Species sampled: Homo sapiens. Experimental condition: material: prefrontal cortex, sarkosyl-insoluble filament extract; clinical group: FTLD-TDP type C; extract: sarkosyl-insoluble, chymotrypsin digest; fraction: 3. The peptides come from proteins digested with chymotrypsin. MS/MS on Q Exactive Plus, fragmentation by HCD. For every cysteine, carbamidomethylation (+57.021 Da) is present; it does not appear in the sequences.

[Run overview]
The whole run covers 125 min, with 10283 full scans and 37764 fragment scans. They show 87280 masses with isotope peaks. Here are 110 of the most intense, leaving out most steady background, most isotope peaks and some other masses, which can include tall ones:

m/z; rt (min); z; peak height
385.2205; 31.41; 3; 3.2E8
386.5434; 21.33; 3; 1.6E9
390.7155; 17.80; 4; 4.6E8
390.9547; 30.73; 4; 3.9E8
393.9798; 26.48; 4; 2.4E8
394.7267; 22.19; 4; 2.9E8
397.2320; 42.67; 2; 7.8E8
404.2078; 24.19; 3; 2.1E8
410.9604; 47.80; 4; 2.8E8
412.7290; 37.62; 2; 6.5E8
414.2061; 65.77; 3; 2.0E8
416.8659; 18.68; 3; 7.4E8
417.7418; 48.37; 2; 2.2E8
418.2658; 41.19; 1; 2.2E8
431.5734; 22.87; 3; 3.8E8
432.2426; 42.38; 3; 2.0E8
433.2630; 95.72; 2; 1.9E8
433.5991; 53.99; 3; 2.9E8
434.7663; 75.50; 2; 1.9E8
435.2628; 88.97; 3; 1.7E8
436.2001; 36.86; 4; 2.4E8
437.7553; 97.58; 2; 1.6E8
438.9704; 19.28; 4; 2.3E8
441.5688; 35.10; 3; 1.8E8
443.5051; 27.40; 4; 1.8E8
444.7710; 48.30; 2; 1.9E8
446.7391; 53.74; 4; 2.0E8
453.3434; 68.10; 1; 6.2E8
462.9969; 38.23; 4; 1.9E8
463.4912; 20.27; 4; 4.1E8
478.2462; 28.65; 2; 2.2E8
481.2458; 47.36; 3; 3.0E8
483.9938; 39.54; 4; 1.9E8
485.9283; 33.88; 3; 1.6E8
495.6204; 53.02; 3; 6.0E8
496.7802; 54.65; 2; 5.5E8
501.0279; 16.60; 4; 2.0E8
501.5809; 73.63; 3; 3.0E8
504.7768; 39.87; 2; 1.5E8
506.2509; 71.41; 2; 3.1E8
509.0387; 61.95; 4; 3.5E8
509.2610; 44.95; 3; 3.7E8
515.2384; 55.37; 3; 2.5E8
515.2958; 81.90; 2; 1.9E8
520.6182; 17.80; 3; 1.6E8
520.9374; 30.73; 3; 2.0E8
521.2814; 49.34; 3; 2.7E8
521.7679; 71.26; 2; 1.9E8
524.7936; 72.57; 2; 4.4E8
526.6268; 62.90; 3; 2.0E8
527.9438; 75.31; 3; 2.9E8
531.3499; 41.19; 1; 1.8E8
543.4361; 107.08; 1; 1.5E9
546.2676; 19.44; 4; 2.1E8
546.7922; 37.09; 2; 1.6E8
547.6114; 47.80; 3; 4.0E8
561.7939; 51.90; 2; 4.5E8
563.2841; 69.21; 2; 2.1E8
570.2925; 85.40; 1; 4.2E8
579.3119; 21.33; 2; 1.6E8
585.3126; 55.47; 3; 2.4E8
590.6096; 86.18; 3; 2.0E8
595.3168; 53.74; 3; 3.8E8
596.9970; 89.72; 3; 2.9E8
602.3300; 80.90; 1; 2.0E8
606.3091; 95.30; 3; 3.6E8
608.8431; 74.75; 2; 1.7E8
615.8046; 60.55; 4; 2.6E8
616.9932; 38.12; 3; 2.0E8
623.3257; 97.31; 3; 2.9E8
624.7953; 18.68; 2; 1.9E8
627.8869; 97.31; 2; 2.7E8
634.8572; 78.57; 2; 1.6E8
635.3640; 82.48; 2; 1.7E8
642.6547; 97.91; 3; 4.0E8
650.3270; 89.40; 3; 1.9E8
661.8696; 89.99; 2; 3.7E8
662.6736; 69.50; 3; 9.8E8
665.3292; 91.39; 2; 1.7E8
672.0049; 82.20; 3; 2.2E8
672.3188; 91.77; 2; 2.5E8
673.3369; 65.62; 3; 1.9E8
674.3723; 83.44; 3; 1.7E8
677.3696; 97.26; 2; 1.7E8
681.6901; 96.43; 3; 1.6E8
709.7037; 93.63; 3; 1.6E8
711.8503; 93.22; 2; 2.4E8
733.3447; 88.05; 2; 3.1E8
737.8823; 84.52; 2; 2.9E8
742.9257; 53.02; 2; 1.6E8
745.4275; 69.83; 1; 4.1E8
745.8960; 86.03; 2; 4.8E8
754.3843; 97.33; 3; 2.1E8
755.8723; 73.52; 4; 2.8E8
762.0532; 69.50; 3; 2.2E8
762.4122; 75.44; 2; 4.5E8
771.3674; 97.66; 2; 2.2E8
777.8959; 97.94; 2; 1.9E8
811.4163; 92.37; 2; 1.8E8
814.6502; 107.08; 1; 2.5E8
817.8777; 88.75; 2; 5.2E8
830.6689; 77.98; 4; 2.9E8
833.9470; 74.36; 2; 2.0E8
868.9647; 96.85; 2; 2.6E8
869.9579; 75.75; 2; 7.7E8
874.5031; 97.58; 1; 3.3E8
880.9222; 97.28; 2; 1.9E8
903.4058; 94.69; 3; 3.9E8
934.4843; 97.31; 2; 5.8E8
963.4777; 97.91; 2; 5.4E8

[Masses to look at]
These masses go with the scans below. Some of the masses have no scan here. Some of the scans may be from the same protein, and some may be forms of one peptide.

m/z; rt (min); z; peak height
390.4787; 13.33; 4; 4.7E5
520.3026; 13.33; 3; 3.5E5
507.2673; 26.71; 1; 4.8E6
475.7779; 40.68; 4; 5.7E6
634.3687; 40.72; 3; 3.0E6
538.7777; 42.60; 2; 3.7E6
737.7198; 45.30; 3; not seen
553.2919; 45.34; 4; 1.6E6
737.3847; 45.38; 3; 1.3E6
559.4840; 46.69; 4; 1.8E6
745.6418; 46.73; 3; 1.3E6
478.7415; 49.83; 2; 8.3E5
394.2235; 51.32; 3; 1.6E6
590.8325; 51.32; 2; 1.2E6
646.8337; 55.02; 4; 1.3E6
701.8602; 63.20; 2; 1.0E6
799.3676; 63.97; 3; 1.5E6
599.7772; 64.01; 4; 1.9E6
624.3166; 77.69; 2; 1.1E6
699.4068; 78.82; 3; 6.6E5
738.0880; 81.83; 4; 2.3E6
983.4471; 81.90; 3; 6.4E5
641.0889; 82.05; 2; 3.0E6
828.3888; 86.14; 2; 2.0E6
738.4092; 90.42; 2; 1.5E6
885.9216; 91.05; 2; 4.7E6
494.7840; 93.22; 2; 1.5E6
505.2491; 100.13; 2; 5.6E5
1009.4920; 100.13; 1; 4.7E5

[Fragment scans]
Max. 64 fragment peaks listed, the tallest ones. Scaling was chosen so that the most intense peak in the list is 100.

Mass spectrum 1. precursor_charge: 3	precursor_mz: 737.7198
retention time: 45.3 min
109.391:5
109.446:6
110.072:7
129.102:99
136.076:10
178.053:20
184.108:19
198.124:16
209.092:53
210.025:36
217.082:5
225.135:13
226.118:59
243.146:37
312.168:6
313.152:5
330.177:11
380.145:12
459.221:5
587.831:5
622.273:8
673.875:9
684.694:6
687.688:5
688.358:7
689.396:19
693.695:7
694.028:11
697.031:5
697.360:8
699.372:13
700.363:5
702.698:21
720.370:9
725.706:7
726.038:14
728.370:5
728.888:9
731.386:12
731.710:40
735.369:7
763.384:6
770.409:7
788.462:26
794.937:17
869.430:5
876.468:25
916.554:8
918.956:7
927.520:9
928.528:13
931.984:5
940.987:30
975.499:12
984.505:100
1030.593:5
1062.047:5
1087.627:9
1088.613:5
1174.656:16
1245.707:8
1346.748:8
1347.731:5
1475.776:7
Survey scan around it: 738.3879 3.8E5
Peak assignments:
| m/z | ion |
|---|---|
| 689.396 | y6 |
| 788.462 | y7 +V |
| 916.554 | y8 +K |
| 1030.593 | y9 +N |
| 1087.627 | y10 +G |
| 1174.656 | y11 +S |
| 587.831 | y11++ |
| 1245.707 | y12 +A |
| 1346.748 | y13 +T |
| 673.875 | y13++ |
| 1475.776 | y14 +E |
| 794.937 | y15++ +I |
| 876.468 | y16++ +Y |
| 940.987 | y17++ +E |
| 984.505 | y18++ +S |
| 699.372 | y19+++ +K |
| 243.146 | b2 +NK |
| 330.177 | b3 +S |
| 459.221 | b4 +E |
| 735.369 | b6 +YI |
| 931.984 | y17-H2O++ |
| 975.499 | y18-H2O++ |
| 225.135 | b2-H2O |
| 226.118 | b2-NH3 |
| 312.168 | b3-H2O |
| 313.152 | b3-NH3 |
| 731.386 | precursor-H2O+++ |
| 731.710 | precursor-NH3+++ |
| 217.082 | int. SE |
| 380.145 | int. SEY |
| 136.076 | Imm-Y |
Plausible peptides: {"NKSEYIETASGNKVSRQSVL as its M+1 isotope": "secure"}
Source protein: Dynactin subunit 5 (DCTN5, Q9BTE1)

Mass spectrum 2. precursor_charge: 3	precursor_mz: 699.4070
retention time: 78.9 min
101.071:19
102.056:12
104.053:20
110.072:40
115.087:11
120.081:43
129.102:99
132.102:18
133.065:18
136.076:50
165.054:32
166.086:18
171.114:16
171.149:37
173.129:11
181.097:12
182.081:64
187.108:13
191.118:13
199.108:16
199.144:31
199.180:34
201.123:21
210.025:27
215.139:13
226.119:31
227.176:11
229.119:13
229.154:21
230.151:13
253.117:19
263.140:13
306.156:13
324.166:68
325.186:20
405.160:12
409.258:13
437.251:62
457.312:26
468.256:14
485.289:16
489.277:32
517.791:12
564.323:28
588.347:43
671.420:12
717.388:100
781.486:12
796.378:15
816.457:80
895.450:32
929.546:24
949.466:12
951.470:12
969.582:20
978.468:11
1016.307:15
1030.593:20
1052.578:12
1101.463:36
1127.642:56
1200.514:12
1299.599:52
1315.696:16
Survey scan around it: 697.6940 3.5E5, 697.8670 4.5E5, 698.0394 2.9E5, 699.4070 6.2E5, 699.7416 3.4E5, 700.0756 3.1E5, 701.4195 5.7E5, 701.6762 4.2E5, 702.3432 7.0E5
Peak assignments:
| m/z | ion |
|---|---|
| 132.102 | y1 +L |
| 489.277 | y4 +SRN |
| 588.347 | y5 +V |
| 717.388 | y6 +E |
| 816.457 | y7 +V |
| 929.546 | y8 +L |
| 1030.593 | y9 +T |
| 1127.642 | y10 +P |
| 564.323 | y10++ |
| 230.151 | b2 +TK |
| 457.312 | b4 +KV |
| 781.486 | b7 +PQV |
| 969.582 | b9 +ST |
| 485.289 | b9++ |
| 229.119 | y2-NH3 |
| 171.114 | b3-NH3++ |
| 325.186 | int. VPQ |
| 101.071 | Imm-Q |
| 102.056 | Imm-E |
Plausible peptides: {"TKKVPQVSTPTLVEVSRNL": "secure"}
Source protein: Albumin (ALB, P02768)

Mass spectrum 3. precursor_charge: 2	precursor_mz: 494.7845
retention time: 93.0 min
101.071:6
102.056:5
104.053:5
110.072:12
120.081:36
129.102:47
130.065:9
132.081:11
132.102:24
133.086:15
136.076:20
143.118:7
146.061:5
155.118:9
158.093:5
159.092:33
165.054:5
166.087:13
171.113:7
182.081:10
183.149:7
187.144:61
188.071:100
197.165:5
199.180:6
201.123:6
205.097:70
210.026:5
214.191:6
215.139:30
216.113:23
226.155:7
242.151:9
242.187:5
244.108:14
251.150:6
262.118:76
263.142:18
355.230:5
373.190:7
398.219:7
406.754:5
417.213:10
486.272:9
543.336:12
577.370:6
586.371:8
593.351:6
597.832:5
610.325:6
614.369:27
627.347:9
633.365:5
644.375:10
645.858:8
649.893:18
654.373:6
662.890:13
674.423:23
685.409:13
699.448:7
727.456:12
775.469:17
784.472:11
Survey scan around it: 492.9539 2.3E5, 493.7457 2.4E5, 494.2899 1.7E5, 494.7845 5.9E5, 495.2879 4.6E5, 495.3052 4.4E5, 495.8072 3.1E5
Peak assignments:
| m/z | ion |
|---|---|
| 205.097 | y1 +W |
| 262.118 | y2 +G |
| 242.187 | b2 +KI |
| 543.336 | b5 +MVA |
| 614.369 | b6 +A |
| 727.456 | b7 +L |
| 784.472 | b8 +G |
| 244.108 | y2-H2O |
| 355.230 | b7-H2O++ |
| 214.191 | a2 |
| 586.371 | a6 |
| 486.272 | precursor-NH3++ |
| 242.151 | int. VAA |
| 373.190 | int. MVAA |
| 104.053 | Imm-M |
| 159.092 | Imm-W |
Plausible peptides: {"KIMVAALGW": "secure"}
Source protein: BOS complex subunit TMEM147 (TMEM147, Q9BVK8)

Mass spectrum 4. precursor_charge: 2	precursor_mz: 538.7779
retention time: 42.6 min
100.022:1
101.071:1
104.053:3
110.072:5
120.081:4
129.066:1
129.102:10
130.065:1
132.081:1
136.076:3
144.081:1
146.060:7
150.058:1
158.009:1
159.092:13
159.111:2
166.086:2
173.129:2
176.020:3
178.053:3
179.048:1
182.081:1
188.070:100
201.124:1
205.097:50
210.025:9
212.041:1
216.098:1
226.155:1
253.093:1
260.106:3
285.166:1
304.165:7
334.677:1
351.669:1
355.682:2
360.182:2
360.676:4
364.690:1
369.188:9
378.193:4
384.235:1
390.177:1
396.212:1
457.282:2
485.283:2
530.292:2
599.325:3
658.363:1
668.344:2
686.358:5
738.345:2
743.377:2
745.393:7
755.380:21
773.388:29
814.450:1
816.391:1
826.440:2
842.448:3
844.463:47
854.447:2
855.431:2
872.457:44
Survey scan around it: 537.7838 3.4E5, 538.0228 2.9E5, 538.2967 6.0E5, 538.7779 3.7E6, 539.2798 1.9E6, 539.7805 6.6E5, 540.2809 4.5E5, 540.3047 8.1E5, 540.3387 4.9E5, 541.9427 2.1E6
Peak assignments:
| m/z | ion |
|---|---|
| 205.097 | y1 +W |
| 304.165 | y2 +V |
| 129.066 | b2 +GA |
| 285.166 | b3 +R |
| 384.235 | b4 +V |
| 485.283 | b5 +T |
| 599.325 | b6 +N |
| 686.358 | b7 +S |
| 773.388 | b8 +S |
| 872.457 | b9 +V |
| 668.344 | b7-H2O |
| 334.677 | b7-H2O++ |
| 755.380 | b8-H2O |
| 378.193 | b8-H2O++ |
| 854.447 | b9-H2O |
| 855.431 | b9-NH3 |
| 101.071 | a2 |
| 658.363 | a7 |
| 745.393 | a8 |
| 844.463 | a9 |
| 173.129 | int. VT-CO |
| 201.124 | int. VT |
| 216.098 | int. TN |
| 159.092 | Imm-W |
Plausible peptides: {"GARVTNSSVW": "secure"}
Source protein: F-box only protein 2 (FBXO2, Q9UK22)

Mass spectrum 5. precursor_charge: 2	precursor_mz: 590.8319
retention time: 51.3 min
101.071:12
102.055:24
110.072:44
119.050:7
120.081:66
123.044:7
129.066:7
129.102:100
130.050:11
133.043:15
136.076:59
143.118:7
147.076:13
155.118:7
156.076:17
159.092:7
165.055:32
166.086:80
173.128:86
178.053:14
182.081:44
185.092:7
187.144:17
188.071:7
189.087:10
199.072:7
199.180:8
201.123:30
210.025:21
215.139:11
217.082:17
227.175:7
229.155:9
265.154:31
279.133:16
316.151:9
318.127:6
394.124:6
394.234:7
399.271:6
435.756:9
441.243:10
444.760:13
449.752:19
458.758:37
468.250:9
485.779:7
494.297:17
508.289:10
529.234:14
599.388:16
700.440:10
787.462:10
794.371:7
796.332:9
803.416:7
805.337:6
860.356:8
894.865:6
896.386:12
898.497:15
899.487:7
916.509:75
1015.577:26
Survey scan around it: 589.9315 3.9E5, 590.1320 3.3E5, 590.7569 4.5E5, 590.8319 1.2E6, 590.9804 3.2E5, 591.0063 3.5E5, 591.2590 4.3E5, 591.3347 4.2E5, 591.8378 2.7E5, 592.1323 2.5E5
Peak assignments:
| m/z | ion |
|---|---|
| 166.086 | y1 +F |
| 265.154 | y2 +V |
| 399.271 | b4 |
| 599.388 | b6 +SI |
| 700.440 | b7 +T |
| 787.462 | b8 +S |
| 394.234 | b8++ |
| 916.509 | b9 +E |
| 458.758 | b9++ |
| 1015.577 | b10 +V |
| 508.289 | b10++ |
| 898.497 | b9-H2O |
| 899.487 | b9-NH3 |
| 449.752 | b9-H2O++ |
| 316.151 | int. SEV |
| 318.127 | int. TSE |
| 102.055 | Imm-E |
| 120.081 | Imm-F |
Plausible peptides: {"KKAASITSEVF": "secure"}
Source protein: FACT complex subunit SPT16 (SUPT16H, Q9Y5B9)

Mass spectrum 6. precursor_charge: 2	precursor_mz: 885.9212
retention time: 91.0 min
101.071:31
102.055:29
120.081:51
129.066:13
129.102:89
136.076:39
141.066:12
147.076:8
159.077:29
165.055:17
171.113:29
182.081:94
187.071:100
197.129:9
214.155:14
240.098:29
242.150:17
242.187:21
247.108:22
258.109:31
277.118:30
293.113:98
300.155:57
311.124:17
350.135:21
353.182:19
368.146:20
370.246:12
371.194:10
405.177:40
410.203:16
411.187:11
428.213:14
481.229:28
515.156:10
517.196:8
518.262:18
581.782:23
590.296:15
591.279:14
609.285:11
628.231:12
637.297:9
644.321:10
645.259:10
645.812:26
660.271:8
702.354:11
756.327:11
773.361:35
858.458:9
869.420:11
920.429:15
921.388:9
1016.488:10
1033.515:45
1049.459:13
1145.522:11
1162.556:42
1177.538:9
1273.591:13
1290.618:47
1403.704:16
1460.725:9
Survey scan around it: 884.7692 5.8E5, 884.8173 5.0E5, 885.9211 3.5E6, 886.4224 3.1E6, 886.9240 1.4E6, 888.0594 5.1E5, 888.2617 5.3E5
Peak assignments:
| m/z | ion |
|---|---|
| 182.081 | y1 +Y |
| 311.124 | y2 +E |
| 368.146 | y3 +G |
| 481.229 | y4 +L |
| 609.285 | y5 +Q |
| 242.187 | b2 +IK |
| 370.246 | b3 +Q |
| 644.321 | b5 +NC |
| 773.361 | b6 +E |
| 1033.515 | b8 +LF |
| 1162.556 | b9 +E |
| 581.782 | b9++ |
| 1290.618 | b10 +Q |
| 645.812 | b10++ |
| 1403.704 | b11 +L |
| 702.354 | b11++ |
| 1460.725 | b12 +G |
| 293.113 | y2-H2O |
| 350.135 | y3-H2O |
| 591.279 | y5-H2O |
| 869.420 | b7-NH3 |
| 1016.488 | b8-NH3 |
| 1145.522 | b9-NH3 |
| 1273.591 | b10-NH3 |
| 637.297 | b10-NH3++ |
| 159.077 | int. GE-CO |
| 171.113 | int. LG |
| 187.071 | int. GE |
| 214.155 | int. QL-CO |
| 240.098 | int. EQ-H2O |
| 242.150 | int. QL |
| 258.109 | int. EQ |
| 277.118 | int. FE |
| 300.155 | int. LGE |
| 353.182 | int. EQL-H2O |
| 371.194 | int. EQL |
| 405.177 | int. FEQ |
| 428.213 | int. EQLG |
| 518.262 | int. LFEQ |
| 101.071 | Imm-Q |
| 102.055 | Imm-E |
| 120.081 | Imm-F |
| 136.076 | Imm-Y |
Plausible peptides: {"IKQNCELFEQLGEY": "secure"}
Source protein: Albumin (ALB, P02768)

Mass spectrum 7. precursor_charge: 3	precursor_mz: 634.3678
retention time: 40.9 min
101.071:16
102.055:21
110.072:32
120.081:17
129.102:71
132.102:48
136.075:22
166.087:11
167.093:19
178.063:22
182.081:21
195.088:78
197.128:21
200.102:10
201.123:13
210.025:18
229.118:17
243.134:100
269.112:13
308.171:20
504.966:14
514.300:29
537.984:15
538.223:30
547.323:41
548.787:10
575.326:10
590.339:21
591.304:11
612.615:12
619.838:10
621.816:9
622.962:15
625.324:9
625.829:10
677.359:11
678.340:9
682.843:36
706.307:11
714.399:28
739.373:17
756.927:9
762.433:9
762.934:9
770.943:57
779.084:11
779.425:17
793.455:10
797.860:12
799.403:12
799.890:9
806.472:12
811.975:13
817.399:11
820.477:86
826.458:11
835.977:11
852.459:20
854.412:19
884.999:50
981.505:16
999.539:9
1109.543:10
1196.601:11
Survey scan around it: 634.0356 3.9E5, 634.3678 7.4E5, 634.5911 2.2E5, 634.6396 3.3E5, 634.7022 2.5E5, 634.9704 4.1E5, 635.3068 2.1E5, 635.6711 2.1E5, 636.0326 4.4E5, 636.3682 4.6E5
Peak assignments:
| m/z | ion |
|---|---|
| 132.102 | y1 +L |
| 714.399 | b12++ |
| 770.943 | b13++ +L |
| 820.477 | b14++ +V |
| 884.999 | b15++ +E |
| 243.134 | y2-H2O |
| 762.433 | b13-NH3++ |
| 101.071 | Imm-Q |
| 102.055 | Imm-E |
| 762.934 | b13-NH3++ 13C |
Plausible peptides: {"SEKERQIKKQTALVEL as its M+1 isotope": "probable"}
Source protein: Albumin (ALB, P02768)

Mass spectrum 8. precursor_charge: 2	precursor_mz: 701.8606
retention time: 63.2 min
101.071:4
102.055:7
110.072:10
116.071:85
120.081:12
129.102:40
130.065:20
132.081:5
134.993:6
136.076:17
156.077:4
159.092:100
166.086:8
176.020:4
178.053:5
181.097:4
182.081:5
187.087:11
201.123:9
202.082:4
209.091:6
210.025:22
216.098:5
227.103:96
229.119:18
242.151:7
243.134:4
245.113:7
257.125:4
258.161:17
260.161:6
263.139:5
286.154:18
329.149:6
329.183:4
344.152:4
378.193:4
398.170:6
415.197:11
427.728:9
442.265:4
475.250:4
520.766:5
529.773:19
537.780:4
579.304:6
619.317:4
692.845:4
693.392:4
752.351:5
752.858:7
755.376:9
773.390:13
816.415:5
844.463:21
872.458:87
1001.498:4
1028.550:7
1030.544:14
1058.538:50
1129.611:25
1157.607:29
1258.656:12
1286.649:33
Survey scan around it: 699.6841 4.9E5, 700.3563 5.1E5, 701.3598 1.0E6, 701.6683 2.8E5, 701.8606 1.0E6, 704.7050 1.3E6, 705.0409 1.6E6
Peak assignments:
| m/z | ion |
|---|---|
| 116.071 | y1 +P |
| 245.113 | y2 +E |
| 773.390 | b8 |
| 872.458 | b9 +V |
| 1058.538 | b10 +W |
| 529.773 | b10++ |
| 1157.607 | b11 +V |
| 579.304 | b11++ |
| 1286.649 | b12 +E |
| 227.103 | y2-H2O |
| 755.376 | b8-H2O |
| 378.193 | b8-H2O++ |
| 427.728 | b9-H2O++ |
| 520.766 | b10-H2O++ |
| 101.071 | a2 |
| 844.463 | a9 |
| 1030.544 | a10 |
| 1129.611 | a11 |
| 1258.656 | a12 |
| 692.845 | precursor-NH3++ |
| 201.123 | int. VT |
| 202.082 | int. NS |
| 216.098 | int. TN |
| 229.119 | int. VE |
| 258.161 | int. VW-CO |
| 286.154 | int. VW |
| 415.197 | int. WVE |
| 102.055 | Imm-E |
| 159.092 | Imm-W |
Plausible peptides: {"GARVTNSSVWVEP as its M+1 isotope": "probable"}
Source protein: F-box only protein 2 (FBXO2, Q9UK22)

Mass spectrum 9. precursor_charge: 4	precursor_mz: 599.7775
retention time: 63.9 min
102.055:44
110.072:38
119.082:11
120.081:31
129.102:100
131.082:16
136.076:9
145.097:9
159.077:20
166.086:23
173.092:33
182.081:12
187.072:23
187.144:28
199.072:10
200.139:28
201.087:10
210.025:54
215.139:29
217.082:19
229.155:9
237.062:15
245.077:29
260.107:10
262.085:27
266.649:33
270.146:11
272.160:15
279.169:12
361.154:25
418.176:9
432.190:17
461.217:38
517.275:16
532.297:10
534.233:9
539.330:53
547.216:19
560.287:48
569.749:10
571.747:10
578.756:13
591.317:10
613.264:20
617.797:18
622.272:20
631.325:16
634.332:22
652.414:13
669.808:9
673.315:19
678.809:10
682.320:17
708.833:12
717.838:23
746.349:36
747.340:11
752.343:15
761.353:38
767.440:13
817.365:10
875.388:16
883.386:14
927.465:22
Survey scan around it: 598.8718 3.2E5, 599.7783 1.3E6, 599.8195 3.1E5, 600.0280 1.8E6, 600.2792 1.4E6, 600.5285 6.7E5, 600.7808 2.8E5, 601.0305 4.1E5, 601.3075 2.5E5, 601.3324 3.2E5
Peak assignments:
| m/z | ion |
|---|---|
| 166.086 | y1 +F |
| 279.169 | y2 +L |
| 517.275 | y4 +HT |
| 617.797 | y10++ |
| 682.320 | y11++ +E |
| 717.838 | y12++ +A |
| 761.353 | y13++ +S |
| 883.386 | y15++ +DE |
| 200.139 | b2 +AK |
| 461.217 | b4 +TC |
| 560.287 | b5 +V |
| 631.325 | b6 +A |
| 746.349 | b7 +D |
| 875.388 | b8 +E |
| 673.315 | y11-H2O++ |
| 708.833 | y12-H2O++ |
| 752.343 | y13-H2O++ |
| 817.365 | y14-NH3++ |
| 361.154 | int. TCV |
| 432.190 | int. TCVA |
| 102.055 | Imm-E |
| 110.072 | Imm-H |
| 120.081 | Imm-F |
Plausible peptides: {"AKTCVADESAENCDKSLHTLF": "secure"}
Source protein: Albumin (ALB, P02768)

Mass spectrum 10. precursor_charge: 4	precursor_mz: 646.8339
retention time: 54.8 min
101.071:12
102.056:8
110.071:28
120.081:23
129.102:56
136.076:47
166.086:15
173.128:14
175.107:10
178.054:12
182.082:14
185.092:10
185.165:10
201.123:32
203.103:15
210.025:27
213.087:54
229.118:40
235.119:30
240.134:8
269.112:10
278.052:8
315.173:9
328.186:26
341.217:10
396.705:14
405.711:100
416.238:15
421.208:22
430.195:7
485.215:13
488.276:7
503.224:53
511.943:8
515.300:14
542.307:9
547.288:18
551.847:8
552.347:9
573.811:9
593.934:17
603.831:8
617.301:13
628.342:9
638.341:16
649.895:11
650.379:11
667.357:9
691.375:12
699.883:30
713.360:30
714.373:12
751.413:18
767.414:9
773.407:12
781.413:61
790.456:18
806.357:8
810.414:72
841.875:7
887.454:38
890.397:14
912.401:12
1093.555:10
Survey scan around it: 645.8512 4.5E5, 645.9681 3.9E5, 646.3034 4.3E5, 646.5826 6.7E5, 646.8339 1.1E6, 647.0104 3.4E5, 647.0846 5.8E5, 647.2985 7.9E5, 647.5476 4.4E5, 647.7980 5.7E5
Peak assignments:
| m/z | ion |
|---|---|
| 182.082 | y1 +Y |
| 269.112 | y2 +S |
| 503.224 | y4 +PH |
| 713.360 | y6 +PI |
| 810.414 | y7 +P |
| 405.711 | y7++ |
| 229.118 | b2 +VE |
| 328.186 | b3 +V |
| 699.883 | b13++ |
| 781.413 | b14++ +Y |
| 887.454 | b16++ +PD |
| 485.215 | y4-H2O |
| 396.705 | y7-H2O++ |
| 691.375 | b13-NH3++ |
| 201.123 | a2 |
| 185.092 | int. PD-CO |
| 213.087 | int. PD |
| 235.119 | int. PH |
| 542.307 | int. PPIPH |
| 102.056 | Imm-E |
| 110.071 | Imm-H |
| 136.076 | Imm-Y |
Plausible peptides: {"VEVVKKNTKGAEDYPDPPIPHSY as its M+1 isotope": "probable"}
Source protein: Sorbin and SH3 domain-containing protein 2 (SORBS2, O94875)

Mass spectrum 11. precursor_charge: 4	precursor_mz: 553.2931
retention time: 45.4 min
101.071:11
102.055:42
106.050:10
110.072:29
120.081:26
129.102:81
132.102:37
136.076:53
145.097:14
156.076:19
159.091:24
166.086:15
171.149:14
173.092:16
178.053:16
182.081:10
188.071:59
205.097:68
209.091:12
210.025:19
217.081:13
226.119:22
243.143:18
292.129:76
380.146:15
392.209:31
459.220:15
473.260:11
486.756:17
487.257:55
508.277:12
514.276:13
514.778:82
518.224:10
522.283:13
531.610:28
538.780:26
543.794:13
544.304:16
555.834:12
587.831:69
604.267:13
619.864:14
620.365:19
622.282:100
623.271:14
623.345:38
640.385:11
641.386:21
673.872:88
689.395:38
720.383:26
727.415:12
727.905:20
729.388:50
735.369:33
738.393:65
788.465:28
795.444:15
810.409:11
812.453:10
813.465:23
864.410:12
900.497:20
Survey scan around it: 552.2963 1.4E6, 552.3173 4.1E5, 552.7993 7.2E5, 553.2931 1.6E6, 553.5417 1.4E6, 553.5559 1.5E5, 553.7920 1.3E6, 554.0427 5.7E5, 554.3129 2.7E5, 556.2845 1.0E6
Peak assignments:
| m/z | ion |
|---|---|
| 132.102 | y1 +L |
| 689.395 | y6 |
| 788.465 | y7 +V |
| 587.831 | y11++ |
| 623.345 | y12++ +A |
| 673.872 | y13++ +T |
| 738.393 | y14++ +E |
| 243.143 | b2 +NK |
| 459.220 | b4 +SE |
| 622.282 | b5 +Y |
| 735.369 | b6 +I |
| 864.410 | b7 +E |
| 729.388 | y14-H2O++ |
| 226.119 | b2-NH3 |
| 604.267 | b5-H2O |
| 380.146 | int. SEY |
| 101.071 | Imm-Q |
| 102.055 | Imm-E |
| 136.076 | Imm-Y |
Plausible peptides: {"NKSEYIETASGNKVSRQSVL": "secure"}
Source protein: Dynactin subunit 5 (DCTN5, Q9BTE1)

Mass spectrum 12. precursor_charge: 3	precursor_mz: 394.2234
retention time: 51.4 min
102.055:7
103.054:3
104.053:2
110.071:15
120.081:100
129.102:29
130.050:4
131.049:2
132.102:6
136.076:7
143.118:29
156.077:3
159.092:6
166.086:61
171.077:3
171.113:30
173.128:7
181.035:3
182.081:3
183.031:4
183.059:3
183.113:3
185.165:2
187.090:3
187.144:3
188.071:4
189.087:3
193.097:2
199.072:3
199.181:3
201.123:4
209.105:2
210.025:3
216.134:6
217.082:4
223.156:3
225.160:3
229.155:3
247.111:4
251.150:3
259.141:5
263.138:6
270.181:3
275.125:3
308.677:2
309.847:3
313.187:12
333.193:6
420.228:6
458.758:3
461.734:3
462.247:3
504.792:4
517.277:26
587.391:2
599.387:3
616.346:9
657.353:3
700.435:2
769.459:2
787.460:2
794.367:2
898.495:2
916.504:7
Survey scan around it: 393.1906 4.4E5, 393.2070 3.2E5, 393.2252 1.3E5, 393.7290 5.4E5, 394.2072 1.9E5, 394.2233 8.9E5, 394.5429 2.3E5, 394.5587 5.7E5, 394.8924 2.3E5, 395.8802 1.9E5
The same neutral mass as scan 5, in a different charge state and at about the same time. Shared peaks include that scan's b6, b7, b8, b9, b9++ and y1.
Peak assignments:
| m/z | ion |
|---|---|
| 166.086 | y1 +F |
| 129.102 | b2++ +KK |
| 599.387 | b6 |
| 700.435 | b7 +T |
| 787.460 | b8 +S |
| 916.504 | b9 +E |
| 458.758 | b9++ |
| 769.459 | b8-H2O |
| 898.495 | b9-H2O |
| 171.077 | int. TS-H2O |
| 173.128 | int. SI-CO |
| 183.113 | int. SI-H2O |
| 189.087 | int. TS |
| 199.072 | int. SE-H2O |
| 201.123 | int. SI |
| 217.082 | int. SE |
| 102.055 | Imm-E |
| 120.081 | Imm-F |
Plausible peptides: {"KKAASITSEVF": "secure"}
Source protein: FACT complex subunit SPT16 (SUPT16H, Q9Y5B9)

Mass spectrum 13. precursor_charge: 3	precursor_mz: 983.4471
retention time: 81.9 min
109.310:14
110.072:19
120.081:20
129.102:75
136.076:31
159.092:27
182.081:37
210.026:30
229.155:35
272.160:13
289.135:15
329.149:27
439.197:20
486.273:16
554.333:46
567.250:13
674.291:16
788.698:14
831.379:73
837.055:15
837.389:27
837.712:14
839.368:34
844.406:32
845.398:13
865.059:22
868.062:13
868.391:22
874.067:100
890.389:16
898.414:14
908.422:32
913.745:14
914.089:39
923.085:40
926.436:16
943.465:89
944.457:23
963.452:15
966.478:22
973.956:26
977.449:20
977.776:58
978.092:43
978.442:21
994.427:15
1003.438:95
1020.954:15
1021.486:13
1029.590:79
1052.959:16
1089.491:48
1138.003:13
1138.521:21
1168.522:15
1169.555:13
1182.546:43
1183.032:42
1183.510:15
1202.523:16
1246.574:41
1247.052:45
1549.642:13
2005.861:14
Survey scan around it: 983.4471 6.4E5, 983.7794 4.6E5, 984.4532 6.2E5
Peak assignments:
| m/z | ion |
|---|---|
| 182.081 | y1 +Y |
| 329.149 | y2 +F |
| 908.422 | y6 |
| 890.389 | y14++ |
| 2005.861 | y16 +PE |
| 1003.438 | y16++ |
| 1052.959 | y17++ +V |
| 1138.003 | y19++ +GL |
| 1202.523 | y20++ +E |
| 289.135 | b2 +KC |
| 674.291 | b5 +QQE |
| 844.406 | b7 +GL |
| 943.465 | b8 +V |
| 1169.555 | b10 +PE |
| 963.452 | b17++ |
| 1020.954 | b18++ +D |
| 1089.491 | b19++ +H |
| 1182.546 | b20++ +W |
| 1246.574 | b21++ +Q |
| 439.197 | y3-H2O |
| 1549.642 | y11-NH3 |
| 994.427 | y16-H2O++ |
| 926.436 | b8-NH3 |
| 977.449 | precursor-H2O+++ |
| 977.776 | precursor-NH3+++ |
| 110.072 | Imm-H |
| 120.081 | Imm-F |
| 136.076 | Imm-Y |
| 159.092 | Imm-W |
Plausible peptides: {"KCQQEGLVPEGGVEEERDHWQQFY": "secure"}
Source protein: F-box only protein 2 (FBXO2, Q9UK22)

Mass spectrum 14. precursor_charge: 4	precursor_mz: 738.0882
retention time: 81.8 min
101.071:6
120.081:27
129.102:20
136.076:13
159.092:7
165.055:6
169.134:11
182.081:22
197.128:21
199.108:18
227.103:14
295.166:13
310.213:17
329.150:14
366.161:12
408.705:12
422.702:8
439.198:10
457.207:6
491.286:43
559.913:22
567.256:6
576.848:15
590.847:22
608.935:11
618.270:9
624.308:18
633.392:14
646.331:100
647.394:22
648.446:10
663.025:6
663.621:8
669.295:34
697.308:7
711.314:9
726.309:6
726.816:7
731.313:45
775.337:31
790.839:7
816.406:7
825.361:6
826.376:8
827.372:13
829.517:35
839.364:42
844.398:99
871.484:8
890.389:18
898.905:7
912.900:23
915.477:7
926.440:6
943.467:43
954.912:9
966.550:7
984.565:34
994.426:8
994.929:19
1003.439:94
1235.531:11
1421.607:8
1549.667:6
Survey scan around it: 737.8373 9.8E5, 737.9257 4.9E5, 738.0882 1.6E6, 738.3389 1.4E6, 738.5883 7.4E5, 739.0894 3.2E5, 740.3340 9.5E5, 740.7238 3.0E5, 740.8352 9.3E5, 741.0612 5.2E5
Peak assignments:
| m/z | ion |
|---|---|
| 182.081 | y1 +Y |
| 329.150 | y2 +F |
| 457.207 | y3 +Q |
| 890.389 | y14++ |
| 954.912 | y15++ +E |
| 1003.439 | y16++ +P |
| 669.295 | y16+++ |
| 731.313 | b6 |
| 366.161 | b6++ |
| 844.398 | b7 +L |
| 422.702 | b7++ |
| 943.467 | b8 +V |
| 439.198 | y3-H2O |
| 567.256 | y4-H2O |
| 994.426 | y16-H2O++ |
| 994.929 | y16-NH3++ |
| 827.372 | b7-NH3 |
| 926.440 | b8-NH3 |
| 816.406 | a7 |
| 915.477 | a8 |
| 169.134 | int. VP-CO |
| 197.128 | int. VP |
| 199.108 | int. PE-CO |
| 227.103 | int. PE |
| 310.213 | int. LVP |
| 101.071 | Imm-Q |
| 120.081 | Imm-F |
| 136.076 | Imm-Y |
| 159.092 | Imm-W |
Plausible peptides: {"KCQQEGLVPEGGVEEERDHWQQFY as its M+1 isotope": "probable"}
Source protein: F-box only protein 2 (FBXO2, Q9UK22)

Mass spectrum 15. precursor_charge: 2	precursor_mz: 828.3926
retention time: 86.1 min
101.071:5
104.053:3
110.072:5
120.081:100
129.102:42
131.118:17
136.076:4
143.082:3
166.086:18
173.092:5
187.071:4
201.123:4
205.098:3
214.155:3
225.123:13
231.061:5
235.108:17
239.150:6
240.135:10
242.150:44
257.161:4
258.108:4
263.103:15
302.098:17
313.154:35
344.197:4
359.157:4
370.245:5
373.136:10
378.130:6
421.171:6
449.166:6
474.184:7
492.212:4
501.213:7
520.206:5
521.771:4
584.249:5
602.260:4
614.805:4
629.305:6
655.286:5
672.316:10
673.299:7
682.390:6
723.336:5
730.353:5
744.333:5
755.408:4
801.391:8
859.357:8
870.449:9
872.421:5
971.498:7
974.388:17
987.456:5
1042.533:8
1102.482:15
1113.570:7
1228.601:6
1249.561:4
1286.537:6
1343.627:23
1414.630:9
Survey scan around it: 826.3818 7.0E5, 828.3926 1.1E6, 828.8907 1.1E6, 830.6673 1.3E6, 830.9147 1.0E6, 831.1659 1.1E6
Peak assignments:
| m/z | ion |
|---|---|
| 166.086 | y1 +F |
| 313.154 | y2 +F |
| 974.388 | y9 |
| 1286.537 | y12 +PSQ |
| 1414.630 | y13 +K |
| 242.150 | b2 +LQ |
| 370.245 | b3 +K |
| 682.390 | b6 +PSQ |
| 870.449 | b8 +GM |
| 971.498 | b9 +T |
| 1042.533 | b10 +A |
| 521.771 | b10++ |
| 1113.570 | b11 +A |
| 1228.601 | b12 +D |
| 614.805 | b12++ |
| 1343.627 | b13 +D |
| 672.316 | b13++ |
| 225.123 | b2-NH3 |
| 214.155 | a2 |
| 143.082 | int. AA |
| 173.092 | int. TA |
| 187.071 | int. AD |
| 231.061 | int. DD |
| 235.108 | int. DF-CO |
| 257.161 | int. QK |
| 258.108 | int. AAD |
| 263.103 | int. DF |
| 302.098 | int. ADD |
| 359.157 | int. TAAD |
| 373.136 | int. AADD |
| 378.130 | int. DDF |
| 449.166 | int. ADDF |
| 501.213 | int. PSQGM |
| 602.260 | int. PSQGMT |
| 101.071 | Imm-Q |
| 104.053 | Imm-M |
| 120.081 | Imm-F |
Plausible peptides: {"LQKPSQGMTAADDFF": "secure"}
Source protein: Dihydropyrimidinase-related protein 1 (CRMP1, Q14194)

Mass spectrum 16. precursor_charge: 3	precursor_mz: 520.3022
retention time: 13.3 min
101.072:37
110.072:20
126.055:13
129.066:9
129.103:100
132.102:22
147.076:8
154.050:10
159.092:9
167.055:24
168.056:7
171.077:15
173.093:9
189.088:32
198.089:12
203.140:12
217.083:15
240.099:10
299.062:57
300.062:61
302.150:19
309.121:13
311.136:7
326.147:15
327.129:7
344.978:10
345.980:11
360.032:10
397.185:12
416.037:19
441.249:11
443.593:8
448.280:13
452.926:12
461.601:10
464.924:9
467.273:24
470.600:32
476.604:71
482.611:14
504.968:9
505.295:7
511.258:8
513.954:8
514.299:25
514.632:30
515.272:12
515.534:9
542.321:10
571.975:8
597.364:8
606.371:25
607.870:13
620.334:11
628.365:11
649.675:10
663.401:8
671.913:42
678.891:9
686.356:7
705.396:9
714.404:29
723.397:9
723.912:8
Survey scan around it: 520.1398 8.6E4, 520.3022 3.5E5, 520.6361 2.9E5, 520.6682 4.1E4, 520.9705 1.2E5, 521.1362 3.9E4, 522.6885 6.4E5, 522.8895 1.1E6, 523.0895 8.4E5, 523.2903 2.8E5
Peak assignments:
| m/z | ion |
|---|---|
| 132.102 | y1 +L |
| 203.140 | y2 +A |
| 607.870 | y10++ |
| 671.913 | y11++ +K |
| 448.280 | y11+++ |
| 217.083 | b2 +SE |
| 173.093 | b3++ +K |
| 628.365 | b10++ |
| 678.891 | b11++ +T |
| 714.404 | b12++ +A |
| 663.401 | y11-NH3++ |
| 705.396 | b12-H2O++ |
| 189.088 | a2 |
| 514.299 | precursor-H2O+++ |
| 514.632 | precursor-NH3+++ |
| 101.072 | Imm-Q |
Plausible peptides: {"SEKERQIKKQTAL": "probable"}
Source protein: Albumin (ALB, P02768)

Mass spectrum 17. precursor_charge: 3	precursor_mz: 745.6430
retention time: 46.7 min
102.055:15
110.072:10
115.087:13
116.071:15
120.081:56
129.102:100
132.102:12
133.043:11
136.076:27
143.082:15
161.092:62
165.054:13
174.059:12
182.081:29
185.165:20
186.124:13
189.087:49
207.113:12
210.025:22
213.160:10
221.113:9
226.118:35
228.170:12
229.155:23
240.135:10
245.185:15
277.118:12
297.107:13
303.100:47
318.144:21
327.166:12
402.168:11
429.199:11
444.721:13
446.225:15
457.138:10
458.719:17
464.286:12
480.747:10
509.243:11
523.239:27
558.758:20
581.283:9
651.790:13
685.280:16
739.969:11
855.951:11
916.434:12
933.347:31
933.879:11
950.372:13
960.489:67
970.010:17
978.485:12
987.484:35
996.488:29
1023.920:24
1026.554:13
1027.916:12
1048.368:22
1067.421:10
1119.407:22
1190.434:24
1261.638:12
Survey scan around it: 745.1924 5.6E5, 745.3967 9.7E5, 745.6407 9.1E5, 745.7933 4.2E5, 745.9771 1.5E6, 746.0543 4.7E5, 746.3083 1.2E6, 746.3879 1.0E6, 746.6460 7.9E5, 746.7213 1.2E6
Peak assignments:
| m/z | ion |
|---|---|
| 182.081 | y1 +Y |
| 297.107 | y2 +D |
| 457.138 | y3 +C |
| 933.347 | y7 |
| 1048.368 | y8 +D |
| 1119.407 | y9 +A |
| 1190.434 | y10 +A |
| 1023.920 | y16++ |
| 189.087 | b2 +TS |
| 916.434 | b7 |
| 458.719 | b7++ |
| 523.239 | b8++ +E |
| 558.758 | b9++ +A |
| 651.790 | b11++ +AD |
| 318.144 | b3-H2O |
| 161.092 | a2 |
| 739.969 | precursor-NH3+++ |
| 581.283 | int. EKWH |
| 102.055 | Imm-E |
| 110.072 | Imm-H |
| 120.081 | Imm-F |
| 133.043 | Imm-C(cam) |
| 136.076 | Imm-Y |
Plausible peptides: {"TSFEKWHEAADTKSCCDY": "secure"}
Source protein: Dihydropyrimidinase-related protein 1 (CRMP1, Q14194)

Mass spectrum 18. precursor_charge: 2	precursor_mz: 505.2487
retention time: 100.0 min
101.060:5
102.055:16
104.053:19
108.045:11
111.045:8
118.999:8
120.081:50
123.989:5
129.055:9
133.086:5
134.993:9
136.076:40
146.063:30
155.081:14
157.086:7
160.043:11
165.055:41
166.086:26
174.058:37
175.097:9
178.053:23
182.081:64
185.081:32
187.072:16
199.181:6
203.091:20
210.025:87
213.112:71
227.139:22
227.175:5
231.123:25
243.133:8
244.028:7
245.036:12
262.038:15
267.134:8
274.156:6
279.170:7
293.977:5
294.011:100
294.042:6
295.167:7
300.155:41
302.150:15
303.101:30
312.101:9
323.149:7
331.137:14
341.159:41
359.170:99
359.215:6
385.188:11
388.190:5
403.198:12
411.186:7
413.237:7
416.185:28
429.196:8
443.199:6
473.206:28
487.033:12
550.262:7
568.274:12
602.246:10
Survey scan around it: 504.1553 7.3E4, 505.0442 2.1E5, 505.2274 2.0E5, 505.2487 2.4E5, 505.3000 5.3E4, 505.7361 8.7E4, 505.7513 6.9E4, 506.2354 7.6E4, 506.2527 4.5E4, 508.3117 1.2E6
Peak assignments:
| m/z | ion |
|---|---|
| 182.081 | y1 +Y |
| 295.167 | y2 +L |
| 174.058 | b1 +[+42.0106]-M |
| 303.101 | b2 +E |
| 416.185 | b3 +L |
| 473.206 | b4 +G |
| 602.246 | b5 +E |
| 146.063 | a1 |
| 388.190 | a3 |
| 300.155 | int. ELG |
| 413.237 | int. LGEL |
| 429.196 | int. ELGE |
| 102.055 | Imm-E |
| 104.053 | Imm-M |
| 136.076 | Imm-Y |
Plausible peptides: {"[+42.0106]-MELGELLY": "secure"}
Source protein: Dynactin subunit 5 (DCTN5, Q9BTE1)

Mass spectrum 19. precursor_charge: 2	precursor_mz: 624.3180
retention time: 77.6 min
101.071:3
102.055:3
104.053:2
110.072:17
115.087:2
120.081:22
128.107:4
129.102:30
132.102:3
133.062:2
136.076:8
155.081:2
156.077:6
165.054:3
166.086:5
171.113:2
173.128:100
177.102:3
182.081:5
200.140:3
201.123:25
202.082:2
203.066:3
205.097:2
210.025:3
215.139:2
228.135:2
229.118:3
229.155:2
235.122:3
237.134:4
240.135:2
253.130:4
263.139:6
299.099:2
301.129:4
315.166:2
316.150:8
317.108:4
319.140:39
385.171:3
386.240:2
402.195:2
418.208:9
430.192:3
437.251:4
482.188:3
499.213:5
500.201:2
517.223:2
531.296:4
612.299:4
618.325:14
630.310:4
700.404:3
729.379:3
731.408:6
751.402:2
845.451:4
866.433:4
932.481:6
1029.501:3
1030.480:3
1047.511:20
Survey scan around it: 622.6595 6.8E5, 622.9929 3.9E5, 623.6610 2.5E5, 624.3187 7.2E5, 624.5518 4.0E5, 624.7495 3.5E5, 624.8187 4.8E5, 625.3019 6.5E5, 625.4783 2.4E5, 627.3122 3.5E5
Peak assignments:
| m/z | ion |
|---|---|
| 182.081 | y1 +Y |
| 319.140 | y2 +H |
| 418.208 | y3 +V |
| 531.296 | y4 +L |
| 618.325 | y5 +S |
| 731.408 | y6 +I |
| 845.451 | y7 +N |
| 932.481 | y8 +S |
| 1047.511 | y9 +D |
| 201.123 | b2 +SI |
| 316.150 | b3 +D |
| 517.223 | b5 +SN |
| 630.310 | b6 +I |
| 301.129 | y2-H2O |
| 1029.501 | y9-H2O |
| 1030.480 | y9-NH3 |
| 385.171 | b4-H2O |
| 499.213 | b5-H2O |
| 500.201 | b5-NH3 |
| 612.299 | b6-H2O |
| 173.128 | a2 |
| 200.140 | int. NI-CO |
| 202.082 | int. SN |
| 203.066 | int. DS |
| 228.135 | int. NI |
| 229.118 | int. ID |
| 237.134 | int. VH |
| 299.099 | int. DSN-H2O |
| 315.166 | int. SNI |
| 317.108 | int. DSN |
| 402.195 | int. SNIS |
| 430.192 | int. IDSN |
| 437.251 | int. SLVH |
| 110.072 | Imm-H |
| 136.076 | Imm-Y |
Plausible peptides: {"SIDSNISLVHY": "secure"}
Source protein: BOS complex subunit TMEM147 (TMEM147, Q9BVK8)

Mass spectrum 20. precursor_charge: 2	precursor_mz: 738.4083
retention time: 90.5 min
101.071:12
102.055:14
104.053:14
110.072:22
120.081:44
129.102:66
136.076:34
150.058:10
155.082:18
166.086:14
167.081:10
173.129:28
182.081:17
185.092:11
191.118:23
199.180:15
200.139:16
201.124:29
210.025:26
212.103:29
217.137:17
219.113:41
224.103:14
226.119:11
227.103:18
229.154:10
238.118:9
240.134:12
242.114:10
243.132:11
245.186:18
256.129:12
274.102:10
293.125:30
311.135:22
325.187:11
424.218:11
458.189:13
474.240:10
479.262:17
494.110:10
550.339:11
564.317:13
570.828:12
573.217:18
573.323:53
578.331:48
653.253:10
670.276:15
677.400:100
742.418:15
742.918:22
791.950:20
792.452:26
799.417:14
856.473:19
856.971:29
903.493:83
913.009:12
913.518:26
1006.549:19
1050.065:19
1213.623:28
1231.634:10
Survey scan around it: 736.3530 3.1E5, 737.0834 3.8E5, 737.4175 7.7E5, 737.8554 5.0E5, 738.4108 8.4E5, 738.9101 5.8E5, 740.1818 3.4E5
Peak assignments:
| m/z | ion |
|---|---|
| 245.186 | y2 +LL |
| 573.323 | y6 |
| 799.417 | y8 +PE |
| 479.262 | b4 |
| 578.331 | b5 +V |
| 677.400 | b6 +V |
| 903.493 | b8 +PE |
| 1231.634 | b12 |
| 1213.623 | b12-H2O |
| 199.180 | a2 |
| 550.339 | a5 |
| 224.103 | int. PGS-H2O |
| 242.114 | int. PGS |
| 102.055 | Imm-E |
| 110.072 | Imm-H |
Plausible peptides: {"IIDHVVPEPGSSLL": "probable"}
Source protein: Dihydropyrimidinase-related protein 1 (CRMP1, Q14194)

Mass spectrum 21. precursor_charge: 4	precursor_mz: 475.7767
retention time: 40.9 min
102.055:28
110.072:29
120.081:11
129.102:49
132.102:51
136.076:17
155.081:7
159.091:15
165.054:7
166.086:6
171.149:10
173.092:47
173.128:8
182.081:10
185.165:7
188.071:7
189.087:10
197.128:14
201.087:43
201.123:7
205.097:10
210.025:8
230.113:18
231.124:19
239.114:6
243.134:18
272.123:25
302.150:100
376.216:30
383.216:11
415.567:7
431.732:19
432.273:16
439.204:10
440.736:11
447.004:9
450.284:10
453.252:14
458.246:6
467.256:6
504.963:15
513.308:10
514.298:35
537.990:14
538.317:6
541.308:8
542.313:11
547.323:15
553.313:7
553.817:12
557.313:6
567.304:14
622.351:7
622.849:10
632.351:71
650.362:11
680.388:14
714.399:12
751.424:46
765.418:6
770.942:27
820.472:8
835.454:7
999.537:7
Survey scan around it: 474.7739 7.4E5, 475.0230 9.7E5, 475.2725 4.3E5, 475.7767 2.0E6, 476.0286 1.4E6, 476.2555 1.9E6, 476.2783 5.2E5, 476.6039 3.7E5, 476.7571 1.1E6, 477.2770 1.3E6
Against scan 16, this peptide measures about 341.19 Da heavier. The peaks in common include that scan's b3++, b12++ and y1.
Peak assignments:
| m/z | ion |
|---|---|
| 132.102 | y1 +L |
| 173.092 | b3++ +SEK |
| 714.399 | b12++ |
| 770.942 | b13++ +L |
| 514.298 | b13+++ |
| 820.472 | b14++ +V |
| 547.323 | b14+++ |
| 243.134 | y2-H2O |
| 189.087 | a2 |
| 102.055 | Imm-E |
Plausible peptides: {"SEKERQIKKQTALVEL": "probable"}
Source protein: Albumin (ALB, P02768)

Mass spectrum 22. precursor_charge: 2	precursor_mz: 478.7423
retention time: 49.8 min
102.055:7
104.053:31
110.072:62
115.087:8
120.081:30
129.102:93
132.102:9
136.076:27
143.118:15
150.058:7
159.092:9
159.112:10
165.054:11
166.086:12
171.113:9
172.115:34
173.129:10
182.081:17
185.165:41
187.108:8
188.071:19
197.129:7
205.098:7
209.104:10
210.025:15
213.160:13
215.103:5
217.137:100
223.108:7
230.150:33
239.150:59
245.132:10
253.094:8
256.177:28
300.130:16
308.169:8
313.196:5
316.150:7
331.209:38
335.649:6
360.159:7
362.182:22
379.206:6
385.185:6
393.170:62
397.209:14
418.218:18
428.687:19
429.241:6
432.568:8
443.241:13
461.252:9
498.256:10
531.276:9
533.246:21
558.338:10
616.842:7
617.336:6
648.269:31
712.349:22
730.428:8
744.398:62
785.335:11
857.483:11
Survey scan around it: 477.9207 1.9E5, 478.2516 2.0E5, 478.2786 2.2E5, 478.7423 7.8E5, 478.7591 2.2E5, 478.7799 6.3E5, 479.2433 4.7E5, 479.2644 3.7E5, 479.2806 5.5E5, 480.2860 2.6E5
Peak assignments:
| m/z | ion |
|---|---|
| 182.081 | y1 +Y |
| 397.209 | y3 +KS |
| 498.256 | y4 +T |
| 712.349 | y6 +DV |
| 245.132 | b2 +MI |
| 360.159 | b3 +D |
| 217.137 | a2 |
| 104.053 | Imm-M |
| 136.076 | Imm-Y |
Plausible peptides: {"MIDVTKSY": "secure"}
Source protein: Dynactin subunit 5 (DCTN5, Q9BTE1)

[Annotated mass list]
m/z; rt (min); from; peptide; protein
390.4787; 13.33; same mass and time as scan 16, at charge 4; SEKERQIKKQTAL; ALB
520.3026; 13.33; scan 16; SEKERQIKKQTAL; ALB
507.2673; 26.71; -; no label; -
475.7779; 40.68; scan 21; SEKERQIKKQTALVEL; ALB
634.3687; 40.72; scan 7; SEKERQIKKQTALVEL as its M+1 isotope; ALB
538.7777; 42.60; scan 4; GARVTNSSVW; FBXO2
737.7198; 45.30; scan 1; NKSEYIETASGNKVSRQSVL as its M+1 isotope; DCTN5
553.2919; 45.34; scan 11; NKSEYIETASGNKVSRQSVL; DCTN5
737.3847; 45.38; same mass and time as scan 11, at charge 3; NKSEYIETASGNKVSRQSVL; DCTN5
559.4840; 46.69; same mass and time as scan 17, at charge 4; TSFEKWHEAADTKSCCDY; CRMP1
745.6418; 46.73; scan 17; TSFEKWHEAADTKSCCDY; CRMP1
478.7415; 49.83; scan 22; MIDVTKSY; DCTN5
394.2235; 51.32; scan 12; KKAASITSEVF; SUPT16H
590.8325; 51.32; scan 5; KKAASITSEVF; SUPT16H
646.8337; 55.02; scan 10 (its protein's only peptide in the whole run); VEVVKKNTKGAEDYPDPPIPHSY as its M+1 isotope; SORBS2 (rests on one peptide)
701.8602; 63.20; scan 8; GARVTNSSVWVEP as its M+1 isotope; FBXO2
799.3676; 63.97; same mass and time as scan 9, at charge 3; AKTCVADESAENCDKSLHTLF; ALB
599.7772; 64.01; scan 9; AKTCVADESAENCDKSLHTLF; ALB
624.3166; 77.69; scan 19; SIDSNISLVHY; TMEM147
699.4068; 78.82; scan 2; TKKVPQVSTPTLVEVSRNL; ALB
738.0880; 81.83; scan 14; KCQQEGLVPEGGVEEERDHWQQFY as its M+1 isotope; FBXO2
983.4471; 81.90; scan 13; KCQQEGLVPEGGVEEERDHWQQFY; FBXO2
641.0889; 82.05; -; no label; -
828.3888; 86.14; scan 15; LQKPSQGMTAADDFF; CRMP1
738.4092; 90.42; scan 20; IIDHVVPEPGSSLL; CRMP1
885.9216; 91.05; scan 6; IKQNCELFEQLGEY; ALB
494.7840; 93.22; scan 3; KIMVAALGW; TMEM147
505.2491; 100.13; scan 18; [+42.0106]-MELGELLY; DCTN5
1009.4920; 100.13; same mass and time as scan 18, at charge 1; [+42.0106]-MELGELLY; DCTN5

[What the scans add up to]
- Scans 1, 11, 18 and 22: 3 peptides of Dynactin subunit 5 (DCTN5, Q9BTE1). These scans cover residues 1-28 and 165-172 of its 182 residues.
- Scans 2, 6, 7, 9, 16 and 21: 5 peptides of Albumin (ALB, P02768). These scans cover residues 74-94, 412-425, 436-454 and 541-556 of its 609 residues.
- Scans 3 and 19: 2 peptides of BOS complex subunit TMEM147 (TMEM147, Q9BVK8). These scans cover residues 98-106 and 136-146 of its 224 residues.
- Scans 4, 8, 13 and 14: 3 peptides of F-box only protein 2 (FBXO2, Q9UK22). These scans cover residues 91-114 and 284-296 of its 296 residues.
- Scans 15, 17 and 20: 3 peptides of Dihydropyrimidinase-related protein 1 (CRMP1, Q14194). These scans cover residues 76-90 and 104-135 of its 572 residues.